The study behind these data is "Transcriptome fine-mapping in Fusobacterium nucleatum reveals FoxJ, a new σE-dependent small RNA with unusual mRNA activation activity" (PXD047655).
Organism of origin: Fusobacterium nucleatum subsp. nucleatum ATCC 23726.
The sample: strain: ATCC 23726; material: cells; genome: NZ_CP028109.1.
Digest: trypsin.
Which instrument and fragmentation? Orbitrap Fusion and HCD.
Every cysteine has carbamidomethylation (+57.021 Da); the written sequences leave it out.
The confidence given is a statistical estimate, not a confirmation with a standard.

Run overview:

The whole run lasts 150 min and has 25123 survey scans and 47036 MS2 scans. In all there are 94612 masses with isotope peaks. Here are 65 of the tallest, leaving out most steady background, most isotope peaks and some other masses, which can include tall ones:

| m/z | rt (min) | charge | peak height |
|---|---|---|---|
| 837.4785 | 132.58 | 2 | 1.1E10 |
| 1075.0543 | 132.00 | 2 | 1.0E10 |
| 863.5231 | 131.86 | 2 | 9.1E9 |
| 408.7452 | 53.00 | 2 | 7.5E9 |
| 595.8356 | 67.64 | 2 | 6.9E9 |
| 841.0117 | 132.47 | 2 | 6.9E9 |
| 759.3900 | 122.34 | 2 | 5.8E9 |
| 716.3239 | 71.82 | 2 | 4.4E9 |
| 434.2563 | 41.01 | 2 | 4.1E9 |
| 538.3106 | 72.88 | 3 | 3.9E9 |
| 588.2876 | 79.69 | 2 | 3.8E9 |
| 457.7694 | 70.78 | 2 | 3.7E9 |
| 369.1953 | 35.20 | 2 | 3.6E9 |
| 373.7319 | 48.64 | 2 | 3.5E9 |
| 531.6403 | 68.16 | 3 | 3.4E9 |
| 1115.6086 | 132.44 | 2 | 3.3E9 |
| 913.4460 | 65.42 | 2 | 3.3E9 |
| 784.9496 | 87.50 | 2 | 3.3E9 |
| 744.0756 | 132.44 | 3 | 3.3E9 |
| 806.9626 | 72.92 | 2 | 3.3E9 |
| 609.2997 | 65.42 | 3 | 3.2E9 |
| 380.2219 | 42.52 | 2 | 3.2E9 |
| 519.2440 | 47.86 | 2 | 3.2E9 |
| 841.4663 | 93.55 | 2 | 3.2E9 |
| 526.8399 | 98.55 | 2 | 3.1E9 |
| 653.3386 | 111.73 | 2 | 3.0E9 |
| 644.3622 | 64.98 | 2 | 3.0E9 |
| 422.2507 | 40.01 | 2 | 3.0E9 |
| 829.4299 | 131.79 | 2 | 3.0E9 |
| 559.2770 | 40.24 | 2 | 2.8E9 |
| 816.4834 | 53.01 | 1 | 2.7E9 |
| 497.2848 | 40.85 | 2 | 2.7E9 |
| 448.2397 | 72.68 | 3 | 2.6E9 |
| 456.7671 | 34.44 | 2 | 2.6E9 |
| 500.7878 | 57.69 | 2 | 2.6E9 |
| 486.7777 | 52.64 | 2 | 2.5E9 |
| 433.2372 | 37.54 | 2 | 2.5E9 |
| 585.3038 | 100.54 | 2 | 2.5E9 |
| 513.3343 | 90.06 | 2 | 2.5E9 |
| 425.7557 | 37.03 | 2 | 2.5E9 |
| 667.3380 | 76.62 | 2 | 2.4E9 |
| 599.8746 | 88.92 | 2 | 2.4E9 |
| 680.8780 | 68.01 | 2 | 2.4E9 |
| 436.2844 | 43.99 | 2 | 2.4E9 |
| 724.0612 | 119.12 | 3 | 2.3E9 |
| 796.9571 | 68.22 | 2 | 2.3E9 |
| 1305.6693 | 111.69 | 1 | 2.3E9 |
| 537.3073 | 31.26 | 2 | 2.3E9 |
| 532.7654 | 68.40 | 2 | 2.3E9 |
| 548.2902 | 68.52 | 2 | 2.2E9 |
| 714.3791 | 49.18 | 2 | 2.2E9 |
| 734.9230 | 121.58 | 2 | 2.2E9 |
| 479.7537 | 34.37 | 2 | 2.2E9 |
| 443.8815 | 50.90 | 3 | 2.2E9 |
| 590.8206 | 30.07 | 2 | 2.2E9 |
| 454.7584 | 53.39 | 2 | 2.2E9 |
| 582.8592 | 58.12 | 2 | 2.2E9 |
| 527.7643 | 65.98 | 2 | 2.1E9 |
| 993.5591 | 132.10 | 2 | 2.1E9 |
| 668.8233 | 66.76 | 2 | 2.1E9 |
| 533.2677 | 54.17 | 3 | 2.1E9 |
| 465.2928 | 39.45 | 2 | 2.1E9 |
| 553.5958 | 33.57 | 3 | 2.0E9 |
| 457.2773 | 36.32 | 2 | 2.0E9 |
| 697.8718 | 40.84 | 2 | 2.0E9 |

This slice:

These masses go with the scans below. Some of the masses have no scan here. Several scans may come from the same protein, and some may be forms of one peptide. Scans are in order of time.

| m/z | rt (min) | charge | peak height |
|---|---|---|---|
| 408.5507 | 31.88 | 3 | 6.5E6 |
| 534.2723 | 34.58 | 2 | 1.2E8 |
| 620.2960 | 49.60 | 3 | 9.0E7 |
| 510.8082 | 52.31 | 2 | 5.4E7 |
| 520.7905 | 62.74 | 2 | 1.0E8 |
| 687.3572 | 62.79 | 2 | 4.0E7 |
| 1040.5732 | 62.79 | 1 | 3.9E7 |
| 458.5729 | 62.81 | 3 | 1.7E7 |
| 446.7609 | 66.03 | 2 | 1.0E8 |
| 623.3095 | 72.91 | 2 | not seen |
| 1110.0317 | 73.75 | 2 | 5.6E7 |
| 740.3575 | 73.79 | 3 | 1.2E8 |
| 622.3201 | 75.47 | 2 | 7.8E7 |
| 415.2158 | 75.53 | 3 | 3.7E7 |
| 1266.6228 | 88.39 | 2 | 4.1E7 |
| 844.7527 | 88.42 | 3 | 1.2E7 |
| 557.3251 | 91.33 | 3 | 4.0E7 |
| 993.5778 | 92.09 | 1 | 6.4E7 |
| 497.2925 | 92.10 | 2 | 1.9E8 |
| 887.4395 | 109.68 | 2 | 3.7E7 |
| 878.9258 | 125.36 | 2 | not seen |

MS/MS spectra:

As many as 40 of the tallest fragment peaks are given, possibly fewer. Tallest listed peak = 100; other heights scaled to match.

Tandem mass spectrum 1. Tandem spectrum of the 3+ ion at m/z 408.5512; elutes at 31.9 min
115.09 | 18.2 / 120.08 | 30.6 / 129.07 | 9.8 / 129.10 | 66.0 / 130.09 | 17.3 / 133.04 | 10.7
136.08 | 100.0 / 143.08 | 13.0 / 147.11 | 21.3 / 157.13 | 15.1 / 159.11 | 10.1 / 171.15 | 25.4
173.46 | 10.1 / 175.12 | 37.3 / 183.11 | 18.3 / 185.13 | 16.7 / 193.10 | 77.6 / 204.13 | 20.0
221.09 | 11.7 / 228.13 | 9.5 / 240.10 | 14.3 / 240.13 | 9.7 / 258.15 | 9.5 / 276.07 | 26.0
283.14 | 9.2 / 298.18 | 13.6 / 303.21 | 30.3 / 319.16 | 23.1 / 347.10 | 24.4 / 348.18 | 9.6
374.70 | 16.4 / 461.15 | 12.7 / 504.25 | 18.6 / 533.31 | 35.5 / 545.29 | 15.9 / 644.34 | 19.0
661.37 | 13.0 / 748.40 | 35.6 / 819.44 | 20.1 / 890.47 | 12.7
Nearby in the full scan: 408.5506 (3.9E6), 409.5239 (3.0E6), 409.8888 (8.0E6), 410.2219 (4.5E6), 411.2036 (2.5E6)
Peptide candidates:
1. GYIAASQTEKR (99%)
Protein: SH3b domain-containing protein (HMPREF0397_0745, D5RC10)
Peak identities: 115.09 internal AA-CO; 136.08 Imm-Y; 143.08 internal AA; 157.13 internal IA-CO; 175.12 y1; 185.13 internal IA; 193.10 a2; 221.09 b2; 240.13 internal EK-H2O; 258.15 internal EK; 303.21 y2; 374.70 y6++; 533.31 y4; 644.34 y5-NH3; 661.37 y5; 748.40 y6; 819.44 y7; 890.47 y8

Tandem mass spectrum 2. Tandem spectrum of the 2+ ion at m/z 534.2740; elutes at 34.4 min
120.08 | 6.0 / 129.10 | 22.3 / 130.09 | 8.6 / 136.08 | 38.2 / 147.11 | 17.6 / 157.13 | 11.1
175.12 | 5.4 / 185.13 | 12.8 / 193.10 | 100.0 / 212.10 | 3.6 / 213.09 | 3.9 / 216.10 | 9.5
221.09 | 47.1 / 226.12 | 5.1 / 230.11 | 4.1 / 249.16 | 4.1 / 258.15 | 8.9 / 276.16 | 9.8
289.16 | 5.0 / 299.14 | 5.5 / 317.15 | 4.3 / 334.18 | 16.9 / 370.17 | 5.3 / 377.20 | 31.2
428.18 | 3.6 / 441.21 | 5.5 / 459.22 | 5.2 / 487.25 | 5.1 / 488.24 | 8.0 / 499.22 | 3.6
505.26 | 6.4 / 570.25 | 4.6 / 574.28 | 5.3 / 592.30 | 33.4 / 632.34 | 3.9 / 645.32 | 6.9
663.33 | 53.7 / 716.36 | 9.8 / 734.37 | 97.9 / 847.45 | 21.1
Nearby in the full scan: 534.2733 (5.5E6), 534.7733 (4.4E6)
Relative to scan 1, this peptide measures about 156.10 Da lighter. Shared peaks include scan 1's b2. Moved by the same mass: scan 1's y2 to 147.11 (y1 here), y4 to 377.20 (y3 here), y5 to 505.26 (y4 here), y6 to 592.30 (y5 here), y7 to 663.33 (y6 here).
Peptide candidates:
1. GYIAASQTEK (99%)
Protein: SH3b domain-containing protein (HMPREF0397_0745, D5RC10)
Peak identities: 129.10 y1-H2O; 130.09 y1-NH3; 136.08 Imm-Y; 147.11 y1; 157.13 internal IA-CO; 185.13 internal IA; 193.10 a2; 212.10 internal QT-H2O; 216.10 internal SQ; 221.09 b2; 230.11 internal QT; 258.15 y2-H2O; 276.16 y2; 299.14 internal SQT-H2O; 317.15 internal SQT; 334.18 b3; 377.20 y3; 487.25 y4-H2O; 488.24 y4-NH3; 505.26 y4; 574.28 y5-H2O; 592.30 y5; 645.32 y6-H2O; 663.33 y6; 716.36 y7-H2O; 734.37 y7; 847.45 y8

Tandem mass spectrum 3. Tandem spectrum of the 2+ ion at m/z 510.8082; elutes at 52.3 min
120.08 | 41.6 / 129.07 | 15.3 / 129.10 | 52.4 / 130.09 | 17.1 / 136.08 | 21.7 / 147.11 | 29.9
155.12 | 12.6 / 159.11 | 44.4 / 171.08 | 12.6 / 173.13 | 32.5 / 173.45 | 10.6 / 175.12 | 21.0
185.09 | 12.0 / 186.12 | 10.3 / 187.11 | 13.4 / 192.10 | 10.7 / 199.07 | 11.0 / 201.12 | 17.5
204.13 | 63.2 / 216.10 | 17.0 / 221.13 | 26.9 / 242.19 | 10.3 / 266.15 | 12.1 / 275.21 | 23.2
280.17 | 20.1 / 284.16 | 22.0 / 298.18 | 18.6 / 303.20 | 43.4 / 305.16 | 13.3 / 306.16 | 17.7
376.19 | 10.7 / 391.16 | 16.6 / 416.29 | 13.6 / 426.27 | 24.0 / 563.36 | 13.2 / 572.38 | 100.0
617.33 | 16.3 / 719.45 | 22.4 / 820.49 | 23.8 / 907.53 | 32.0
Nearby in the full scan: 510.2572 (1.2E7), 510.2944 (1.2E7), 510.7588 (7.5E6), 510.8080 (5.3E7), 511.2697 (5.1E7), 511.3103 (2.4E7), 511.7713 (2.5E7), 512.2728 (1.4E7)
Peptide candidates:
1. LSTFPSIKK (99%)
Protein: SH3b domain-containing protein (HMPREF0397_0745, D5RC10)
Peak identities: 120.08 Imm-F; 129.10 y1-H2O; 130.09 y1-NH3; 147.11 y1; 173.13 a2; 201.12 b2; 275.21 y2; 280.17 internal PSI-H2O; 284.16 b3-H2O; 298.18 internal PSI; 426.27 internal PSIK; 572.38 y5; 719.45 y6; 820.49 y7; 907.53 y8

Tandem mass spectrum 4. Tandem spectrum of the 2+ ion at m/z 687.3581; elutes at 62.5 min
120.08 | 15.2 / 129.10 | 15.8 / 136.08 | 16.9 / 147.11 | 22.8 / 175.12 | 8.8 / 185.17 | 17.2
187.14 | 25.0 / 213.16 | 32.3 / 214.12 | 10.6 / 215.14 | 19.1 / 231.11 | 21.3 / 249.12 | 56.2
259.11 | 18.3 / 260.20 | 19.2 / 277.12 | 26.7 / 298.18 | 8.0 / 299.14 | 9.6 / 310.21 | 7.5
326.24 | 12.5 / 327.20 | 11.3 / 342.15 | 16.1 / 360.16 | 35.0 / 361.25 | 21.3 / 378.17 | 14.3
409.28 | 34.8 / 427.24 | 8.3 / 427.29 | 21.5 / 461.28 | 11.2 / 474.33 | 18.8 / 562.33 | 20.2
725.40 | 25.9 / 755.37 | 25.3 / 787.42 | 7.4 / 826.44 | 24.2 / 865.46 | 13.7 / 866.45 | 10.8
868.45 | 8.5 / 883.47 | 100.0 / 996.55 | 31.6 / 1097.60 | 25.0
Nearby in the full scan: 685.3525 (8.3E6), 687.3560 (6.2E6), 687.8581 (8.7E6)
Peptide candidates:
1. EFTLGTYTGTRK (99%)
Protein: SH3b domain-containing protein (HMPREF0397_0745, D5RC10)
Peak identities: 120.08 Imm-F; 129.10 y1-H2O; 136.08 Imm-Y; 147.11 y1; 187.14 internal TL-CO; 215.14 internal TL; 249.12 a2; 259.11 b2-H2O; 277.12 b2; 360.16 b3-H2O; 378.17 b3; 461.28 y4; 562.33 y5; 725.40 y6; 826.44 y7; 865.46 y8-H2O; 866.45 y8-NH3; 883.47 y8; 996.55 y9; 1097.60 y10

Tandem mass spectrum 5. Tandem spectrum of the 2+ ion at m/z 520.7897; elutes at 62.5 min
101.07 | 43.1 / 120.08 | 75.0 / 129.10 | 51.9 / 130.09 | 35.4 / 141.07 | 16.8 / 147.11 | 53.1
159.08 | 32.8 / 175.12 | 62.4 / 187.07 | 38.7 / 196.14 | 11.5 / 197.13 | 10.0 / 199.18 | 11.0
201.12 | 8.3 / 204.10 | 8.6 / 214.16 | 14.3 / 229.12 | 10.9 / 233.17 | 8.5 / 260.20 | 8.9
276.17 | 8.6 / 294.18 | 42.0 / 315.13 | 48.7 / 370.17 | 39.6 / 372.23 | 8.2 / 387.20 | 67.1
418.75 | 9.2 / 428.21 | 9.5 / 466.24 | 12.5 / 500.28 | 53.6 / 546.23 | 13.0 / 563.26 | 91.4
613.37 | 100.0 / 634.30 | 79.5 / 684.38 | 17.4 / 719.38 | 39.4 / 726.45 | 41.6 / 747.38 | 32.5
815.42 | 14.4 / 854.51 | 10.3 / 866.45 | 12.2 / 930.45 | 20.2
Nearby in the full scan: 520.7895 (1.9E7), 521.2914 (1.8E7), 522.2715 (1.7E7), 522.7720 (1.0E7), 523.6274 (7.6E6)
Peptide candidates:
1. GEQIIIPDR (99%)
Protein: SH3b domain-containing protein (HMPREF0397_0745, D5RC10)
Peak identities: 101.07 Imm-Q; 159.08 a2; 175.12 y1; 187.07 b2; 315.13 b3; 370.17 y3-NH3; 387.20 y3; 418.75 y7-H2O++; 428.21 b4; 500.28 y4; 613.37 y5; 726.45 y6; 854.51 y7

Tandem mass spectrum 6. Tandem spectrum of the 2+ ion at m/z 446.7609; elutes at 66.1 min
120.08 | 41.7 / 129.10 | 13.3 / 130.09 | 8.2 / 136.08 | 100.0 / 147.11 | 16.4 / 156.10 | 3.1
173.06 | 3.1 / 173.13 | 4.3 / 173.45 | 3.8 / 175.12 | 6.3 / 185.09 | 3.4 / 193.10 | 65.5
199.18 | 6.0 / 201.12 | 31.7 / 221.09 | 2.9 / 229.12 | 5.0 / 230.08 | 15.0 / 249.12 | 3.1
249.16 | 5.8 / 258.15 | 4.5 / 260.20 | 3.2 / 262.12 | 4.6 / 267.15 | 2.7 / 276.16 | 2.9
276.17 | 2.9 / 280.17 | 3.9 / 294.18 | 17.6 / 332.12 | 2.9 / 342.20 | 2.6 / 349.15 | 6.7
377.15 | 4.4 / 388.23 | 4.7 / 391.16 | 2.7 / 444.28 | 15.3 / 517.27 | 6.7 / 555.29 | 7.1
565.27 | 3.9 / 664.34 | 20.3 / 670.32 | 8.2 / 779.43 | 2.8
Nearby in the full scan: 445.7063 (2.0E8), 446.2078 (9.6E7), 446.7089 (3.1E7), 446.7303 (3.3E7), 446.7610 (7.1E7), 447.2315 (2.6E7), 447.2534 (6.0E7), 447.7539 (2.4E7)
Against scan 3, this peptide measures about 128.09 Da lighter. Shared peaks include scan 3's b2 and y1. Shifted by that mass: scan 3's y5 to 444.28 (y4 here), y8 to 779.43 (y7 here).
Peptide candidates:
1. LSTFPSIK (99%)
Protein: SH3b domain-containing protein (HMPREF0397_0745, D5RC10)
Peak identities: 120.08 Imm-F; 129.10 y1-H2O; 130.09 y1-NH3; 147.11 y1; 173.13 a2; 201.12 b2; 260.20 y2; 444.28 y4; 779.43 y7

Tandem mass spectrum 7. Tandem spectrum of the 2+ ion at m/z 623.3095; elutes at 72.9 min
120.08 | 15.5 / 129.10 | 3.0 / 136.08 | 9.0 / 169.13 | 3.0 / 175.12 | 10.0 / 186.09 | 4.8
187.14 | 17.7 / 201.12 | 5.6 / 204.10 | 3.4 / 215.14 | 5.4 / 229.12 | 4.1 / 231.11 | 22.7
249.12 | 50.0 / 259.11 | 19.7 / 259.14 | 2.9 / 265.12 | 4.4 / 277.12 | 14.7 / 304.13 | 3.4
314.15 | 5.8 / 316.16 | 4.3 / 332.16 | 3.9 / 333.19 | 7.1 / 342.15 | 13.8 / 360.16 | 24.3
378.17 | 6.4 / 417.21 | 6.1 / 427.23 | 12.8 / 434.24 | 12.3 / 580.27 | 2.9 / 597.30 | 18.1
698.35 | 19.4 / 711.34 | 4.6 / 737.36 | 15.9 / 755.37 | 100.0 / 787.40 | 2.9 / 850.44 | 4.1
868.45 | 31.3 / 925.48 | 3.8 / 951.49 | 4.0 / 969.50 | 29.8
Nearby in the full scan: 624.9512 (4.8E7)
Relative to scan 4, this peptide measures about 128.10 Da lighter. Recurring here: scan 4's b2 and b3. Moved by the same mass: that scan's y4 to 333.19 (y3 here), y5 to 434.24 (y4 here), y6 to 597.30 (y5 here), y7 to 698.35 (y6 here), y8 to 755.37 (y7 here).
Peptide candidates:
1. EFTLGTYTGTR (99%)
Protein: SH3b domain-containing protein (HMPREF0397_0745, D5RC10)
Peak identities: 120.08 Imm-F; 136.08 Imm-Y; 175.12 y1; 187.14 internal TL-CO; 215.14 internal TL; 249.12 a2; 259.11 b2-H2O; 259.14 y2-NH3; 265.12 internal TY; 277.12 b2; 316.16 y3-NH3; 333.19 y3; 360.16 b3-H2O; 378.17 b3; 417.21 y4-NH3; 434.24 y4; 580.27 y5-NH3; 597.30 y5; 698.35 y6; 737.36 y7-H2O; 755.37 y7; 850.44 y8-H2O; 868.45 y8; 951.49 y9-H2O; 969.50 y9

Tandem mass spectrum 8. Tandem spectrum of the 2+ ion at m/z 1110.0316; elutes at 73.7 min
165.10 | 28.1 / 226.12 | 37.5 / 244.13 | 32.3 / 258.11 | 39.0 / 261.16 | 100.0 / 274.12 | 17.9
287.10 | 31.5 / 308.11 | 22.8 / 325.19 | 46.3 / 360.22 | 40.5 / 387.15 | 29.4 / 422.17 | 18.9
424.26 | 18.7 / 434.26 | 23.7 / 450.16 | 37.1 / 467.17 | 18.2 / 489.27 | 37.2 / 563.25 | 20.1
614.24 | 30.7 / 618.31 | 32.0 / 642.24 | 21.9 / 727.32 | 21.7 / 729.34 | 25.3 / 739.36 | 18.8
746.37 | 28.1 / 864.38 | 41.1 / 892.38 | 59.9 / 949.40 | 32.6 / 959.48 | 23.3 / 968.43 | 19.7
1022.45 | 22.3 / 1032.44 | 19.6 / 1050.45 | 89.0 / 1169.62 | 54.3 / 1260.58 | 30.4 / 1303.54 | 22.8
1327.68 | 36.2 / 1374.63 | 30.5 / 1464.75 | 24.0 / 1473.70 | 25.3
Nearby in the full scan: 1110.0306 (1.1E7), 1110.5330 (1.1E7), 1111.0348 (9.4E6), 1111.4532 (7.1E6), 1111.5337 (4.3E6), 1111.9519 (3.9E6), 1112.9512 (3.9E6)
Peptide candidates:
1. FCGGGYLHGTPINVQEEVNK (99%)
Protein: SH3b domain-containing protein (HMPREF0397_0745, D5RC10)
Peak identities: 244.13 y2-NH3; 258.11 internal QE; 261.16 y2; 308.11 b2; 325.19 internal PIN; 360.22 y3; 387.15 internal QEE; 424.26 internal PINV; 489.27 y4; 614.24 a6; 618.31 y5; 642.24 b6; 729.34 y6-NH3; 746.37 y6; 864.38 a8; 892.38 b8; 949.40 b9; 959.48 y8; 1022.45 a10; 1032.44 b10-H2O; 1050.45 b10; 1169.62 y10; 1260.58 b12; 1327.68 y12; 1374.63 b13; 1464.75 y13; 1473.70 b14

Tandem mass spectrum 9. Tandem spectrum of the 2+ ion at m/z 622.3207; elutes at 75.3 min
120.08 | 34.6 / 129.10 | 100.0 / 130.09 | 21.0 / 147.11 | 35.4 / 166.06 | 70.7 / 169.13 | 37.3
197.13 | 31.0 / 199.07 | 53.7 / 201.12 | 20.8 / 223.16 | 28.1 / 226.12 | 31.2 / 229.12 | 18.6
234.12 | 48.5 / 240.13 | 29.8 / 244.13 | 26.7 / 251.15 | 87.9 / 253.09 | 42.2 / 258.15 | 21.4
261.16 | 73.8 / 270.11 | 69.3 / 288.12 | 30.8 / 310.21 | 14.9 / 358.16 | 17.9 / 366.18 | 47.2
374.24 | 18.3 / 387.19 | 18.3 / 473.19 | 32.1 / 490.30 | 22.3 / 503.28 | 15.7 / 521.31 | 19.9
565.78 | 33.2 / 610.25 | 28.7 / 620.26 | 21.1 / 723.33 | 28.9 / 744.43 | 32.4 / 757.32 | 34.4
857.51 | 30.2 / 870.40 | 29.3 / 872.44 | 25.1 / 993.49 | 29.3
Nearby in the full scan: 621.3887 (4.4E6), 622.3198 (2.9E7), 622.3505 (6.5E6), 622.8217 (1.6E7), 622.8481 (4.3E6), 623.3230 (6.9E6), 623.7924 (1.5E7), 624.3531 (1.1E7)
Peptide candidates:
1. IHDLEDFINK (99%)
Protein: SH3b domain-containing protein (HMPREF0397_0745, D5RC10)
Peak identities: 120.08 Imm-F; 129.10 y1-H2O; 130.09 y1-NH3; 147.11 y1; 223.16 a2; 244.13 y2-NH3; 251.15 b2; 261.16 y2; 358.16 internal DLE; 366.18 b3; 374.24 y3; 473.19 internal DLED; 521.31 y4; 565.78 y9++; 723.33 b6; 870.40 b7; 993.49 y8
Likely co-fragmented peptide: DTAVILQDQLK (2+), giving 288.12 b3; 387.19 b4; 503.28 y4; 744.43 y6; 857.51 y7

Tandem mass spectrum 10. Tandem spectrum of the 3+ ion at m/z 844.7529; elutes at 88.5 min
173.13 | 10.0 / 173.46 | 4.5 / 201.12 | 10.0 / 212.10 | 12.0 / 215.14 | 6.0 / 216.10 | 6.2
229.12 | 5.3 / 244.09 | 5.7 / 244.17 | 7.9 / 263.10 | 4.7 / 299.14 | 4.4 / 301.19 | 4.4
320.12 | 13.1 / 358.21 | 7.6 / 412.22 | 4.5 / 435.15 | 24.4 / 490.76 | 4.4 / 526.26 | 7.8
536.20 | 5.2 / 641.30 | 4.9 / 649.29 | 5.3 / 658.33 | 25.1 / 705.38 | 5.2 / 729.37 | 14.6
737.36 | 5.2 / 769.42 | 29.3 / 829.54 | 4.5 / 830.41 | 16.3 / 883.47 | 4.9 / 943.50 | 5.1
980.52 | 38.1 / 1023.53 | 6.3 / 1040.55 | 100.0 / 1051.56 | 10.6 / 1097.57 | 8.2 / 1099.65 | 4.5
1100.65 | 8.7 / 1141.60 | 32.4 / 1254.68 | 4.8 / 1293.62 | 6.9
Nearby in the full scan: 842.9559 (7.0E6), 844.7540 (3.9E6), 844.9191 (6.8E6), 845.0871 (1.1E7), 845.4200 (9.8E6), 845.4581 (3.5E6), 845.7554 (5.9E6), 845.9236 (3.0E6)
Peptide candidates:
1. SLNEGATLMSVNTYAPNPSNINPK (90%)
Protein: SH3b domain-containing protein (HMPREF0397_0745, D5RC10)
Peak identities: 173.13 a2; 201.12 b2; 244.17 y2; 299.14 internal NPS; 358.21 y3; 412.22 internal PSNI; 490.76 y9++; 526.26 internal PSNIN; 769.42 y7; 883.47 y8; 980.52 y9; 1051.56 y10

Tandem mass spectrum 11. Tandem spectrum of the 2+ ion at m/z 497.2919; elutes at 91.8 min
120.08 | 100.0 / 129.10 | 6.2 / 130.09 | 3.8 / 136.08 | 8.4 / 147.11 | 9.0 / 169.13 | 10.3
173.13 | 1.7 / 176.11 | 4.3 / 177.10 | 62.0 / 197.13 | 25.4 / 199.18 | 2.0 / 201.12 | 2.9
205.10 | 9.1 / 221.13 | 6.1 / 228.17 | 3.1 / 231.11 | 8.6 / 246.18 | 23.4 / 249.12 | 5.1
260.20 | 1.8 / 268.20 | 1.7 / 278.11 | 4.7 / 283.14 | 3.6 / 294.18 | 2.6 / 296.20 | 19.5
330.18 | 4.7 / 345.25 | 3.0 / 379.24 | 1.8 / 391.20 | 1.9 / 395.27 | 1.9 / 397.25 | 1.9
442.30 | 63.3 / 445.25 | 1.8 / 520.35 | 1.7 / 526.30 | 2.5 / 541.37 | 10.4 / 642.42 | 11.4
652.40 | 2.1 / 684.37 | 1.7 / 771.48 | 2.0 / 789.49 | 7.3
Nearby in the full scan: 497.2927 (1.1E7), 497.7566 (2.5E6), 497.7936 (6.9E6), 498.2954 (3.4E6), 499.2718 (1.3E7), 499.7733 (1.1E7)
Peptide candidates:
1. GFFTVPVVK (99%)
Protein: SH3b domain-containing protein (HMPREF0397_0745, D5RC10)
Peak identities: 120.08 Imm-F; 129.10 y1-H2O; 130.09 y1-NH3; 147.11 y1; 169.13 internal VP-CO; 173.13 internal TV-CO; 177.10 a2; 197.13 internal VP; 201.12 internal TV; 205.10 b2; 221.13 internal FT-CO; 228.17 y2-H2O; 231.11 internal FT-H2O; 246.18 y2; 249.12 internal FT; 296.20 internal VPV; 345.25 y3; 395.27 internal VPVV; 397.25 internal TVPV; 442.30 y4; 445.25 internal FTVP; 541.37 y5; 642.42 y6; 771.48 y7-H2O; 789.49 y7

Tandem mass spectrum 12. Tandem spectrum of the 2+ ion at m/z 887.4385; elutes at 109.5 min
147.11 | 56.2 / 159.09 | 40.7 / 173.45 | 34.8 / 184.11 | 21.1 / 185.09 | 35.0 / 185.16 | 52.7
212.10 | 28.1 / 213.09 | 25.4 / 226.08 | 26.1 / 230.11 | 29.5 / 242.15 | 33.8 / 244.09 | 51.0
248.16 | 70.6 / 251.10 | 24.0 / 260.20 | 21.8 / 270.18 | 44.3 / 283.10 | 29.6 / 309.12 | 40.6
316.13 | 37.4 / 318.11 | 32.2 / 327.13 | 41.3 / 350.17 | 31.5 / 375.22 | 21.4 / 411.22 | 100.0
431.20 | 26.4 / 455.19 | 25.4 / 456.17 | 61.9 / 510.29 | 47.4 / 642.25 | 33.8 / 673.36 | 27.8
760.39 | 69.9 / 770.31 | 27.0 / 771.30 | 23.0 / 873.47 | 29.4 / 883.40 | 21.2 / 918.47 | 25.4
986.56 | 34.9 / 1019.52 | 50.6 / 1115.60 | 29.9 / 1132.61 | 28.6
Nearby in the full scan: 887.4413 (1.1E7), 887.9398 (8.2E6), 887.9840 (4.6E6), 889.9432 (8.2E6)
Peptide candidates:
1. QTNEWELISYVYTK (99%)
Protein: SH3b domain-containing protein (HMPREF0397_0745, D5RC10)
Peak identities: 147.11 y1; 159.09 Imm-W; 212.10 b2-H2O; 213.09 b2-NH3; 226.08 internal NE-H2O; 230.11 b2; 244.09 internal NE; 248.16 y2; 251.10 internal SY; 316.13 internal EW; 327.13 b3-NH3; 350.17 internal SYV; 411.22 y3; 455.19 b4-H2O; 456.17 b4-NH3; 510.29 y4; 642.25 b5-NH3; 673.36 y5; 760.39 y6; 770.31 b6-H2O; 771.30 b6-NH3; 873.47 y7; 883.40 b7-H2O; 986.56 y8; 1115.60 y9
Likely co-fragmented peptide: VIGMELITACQAIDLK (2+), giving 260.20 y2; 270.18 b3; 375.22 y3; 918.47 y8; 1019.52 y9; 1132.61 y10

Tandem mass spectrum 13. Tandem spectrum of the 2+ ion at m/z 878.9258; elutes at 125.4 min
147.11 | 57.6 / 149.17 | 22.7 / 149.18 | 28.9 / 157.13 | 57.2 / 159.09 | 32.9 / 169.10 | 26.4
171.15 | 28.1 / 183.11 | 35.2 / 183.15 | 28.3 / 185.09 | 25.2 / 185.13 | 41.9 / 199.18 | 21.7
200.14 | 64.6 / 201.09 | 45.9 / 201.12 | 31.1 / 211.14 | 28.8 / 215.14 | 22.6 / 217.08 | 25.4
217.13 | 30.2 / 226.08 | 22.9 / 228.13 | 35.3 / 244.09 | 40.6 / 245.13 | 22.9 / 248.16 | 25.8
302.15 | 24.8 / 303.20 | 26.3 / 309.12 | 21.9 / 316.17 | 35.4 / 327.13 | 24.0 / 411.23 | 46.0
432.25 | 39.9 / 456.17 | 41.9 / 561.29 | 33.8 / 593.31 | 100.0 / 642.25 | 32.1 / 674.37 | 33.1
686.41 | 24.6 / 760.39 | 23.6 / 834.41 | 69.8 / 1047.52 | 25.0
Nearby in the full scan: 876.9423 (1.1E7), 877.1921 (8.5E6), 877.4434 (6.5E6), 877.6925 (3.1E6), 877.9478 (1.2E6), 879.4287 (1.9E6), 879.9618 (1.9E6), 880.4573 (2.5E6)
Against scan 12, the neutral mass is about 17.03 Da lighter. Recurring here: that scan's y1, y2, y3 and y6.
Peptide candidates:
1. [Gln->pyro-Glu]-QTNEWELISYVYTK (99%)
Protein: SH3b domain-containing protein (HMPREF0397_0745, D5RC10)
Peak identities: 147.11 y1; 159.09 Imm-W; 185.09 a2; 248.16 y2; 309.12 b3-H2O; 327.13 b3; 411.23 y3; 456.17 b4; 642.25 b5; 760.39 y6

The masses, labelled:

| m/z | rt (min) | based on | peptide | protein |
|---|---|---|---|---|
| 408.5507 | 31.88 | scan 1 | GYIAASQTEKR | SH3b domain-containing protein (D5RC10) |
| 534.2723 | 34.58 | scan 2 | GYIAASQTEK | SH3b domain-containing protein (D5RC10) |
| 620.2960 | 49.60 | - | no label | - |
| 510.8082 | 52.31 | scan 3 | LSTFPSIKK | SH3b domain-containing protein (D5RC10) |
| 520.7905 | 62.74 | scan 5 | GEQIIIPDR | SH3b domain-containing protein (D5RC10) |
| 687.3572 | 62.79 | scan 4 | EFTLGTYTGTRK | SH3b domain-containing protein (D5RC10) |
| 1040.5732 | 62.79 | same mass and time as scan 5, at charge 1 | GEQIIIPDR | SH3b domain-containing protein (D5RC10) |
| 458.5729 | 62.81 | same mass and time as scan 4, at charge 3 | EFTLGTYTGTRK | SH3b domain-containing protein (D5RC10) |
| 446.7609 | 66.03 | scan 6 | LSTFPSIK | SH3b domain-containing protein (D5RC10) |
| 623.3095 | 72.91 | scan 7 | EFTLGTYTGTR | SH3b domain-containing protein (D5RC10) |
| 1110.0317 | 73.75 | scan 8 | FCGGGYLHGTPINVQEEVNK | SH3b domain-containing protein (D5RC10) |
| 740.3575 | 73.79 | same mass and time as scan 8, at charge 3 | FCGGGYLHGTPINVQEEVNK | SH3b domain-containing protein (D5RC10) |
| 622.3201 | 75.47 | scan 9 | IHDLEDFINK | SH3b domain-containing protein (D5RC10) |
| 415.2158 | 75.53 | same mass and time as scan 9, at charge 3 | IHDLEDFINK | SH3b domain-containing protein (D5RC10) |
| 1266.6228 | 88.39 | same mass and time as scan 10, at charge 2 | SLNEGATLMSVNTYAPNPSNINPK | SH3b domain-containing protein (D5RC10) |
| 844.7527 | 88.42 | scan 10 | SLNEGATLMSVNTYAPNPSNINPK | SH3b domain-containing protein (D5RC10) |
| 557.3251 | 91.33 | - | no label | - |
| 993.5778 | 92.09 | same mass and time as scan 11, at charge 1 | GFFTVPVVK | SH3b domain-containing protein (D5RC10) |
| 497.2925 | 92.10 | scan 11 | GFFTVPVVK | SH3b domain-containing protein (D5RC10) |
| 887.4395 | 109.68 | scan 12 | QTNEWELISYVYTK | SH3b domain-containing protein (D5RC10) |
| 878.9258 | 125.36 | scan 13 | [Gln->pyro-Glu]-QTNEWELISYVYTK | SH3b domain-containing protein (D5RC10) |

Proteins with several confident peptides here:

- Scans 1, 2, 3, 4, 5, 6, 7, 8, 9, 10, 11, 12 and 13: 12 peptides of SH3b domain-containing protein (HMPREF0397_0745, D5RC10). These scans cover residues 122-132, 143-176, 197-205, 236-244, 267-280, 294-302, 324-343 and 351-362 of its 400 residues.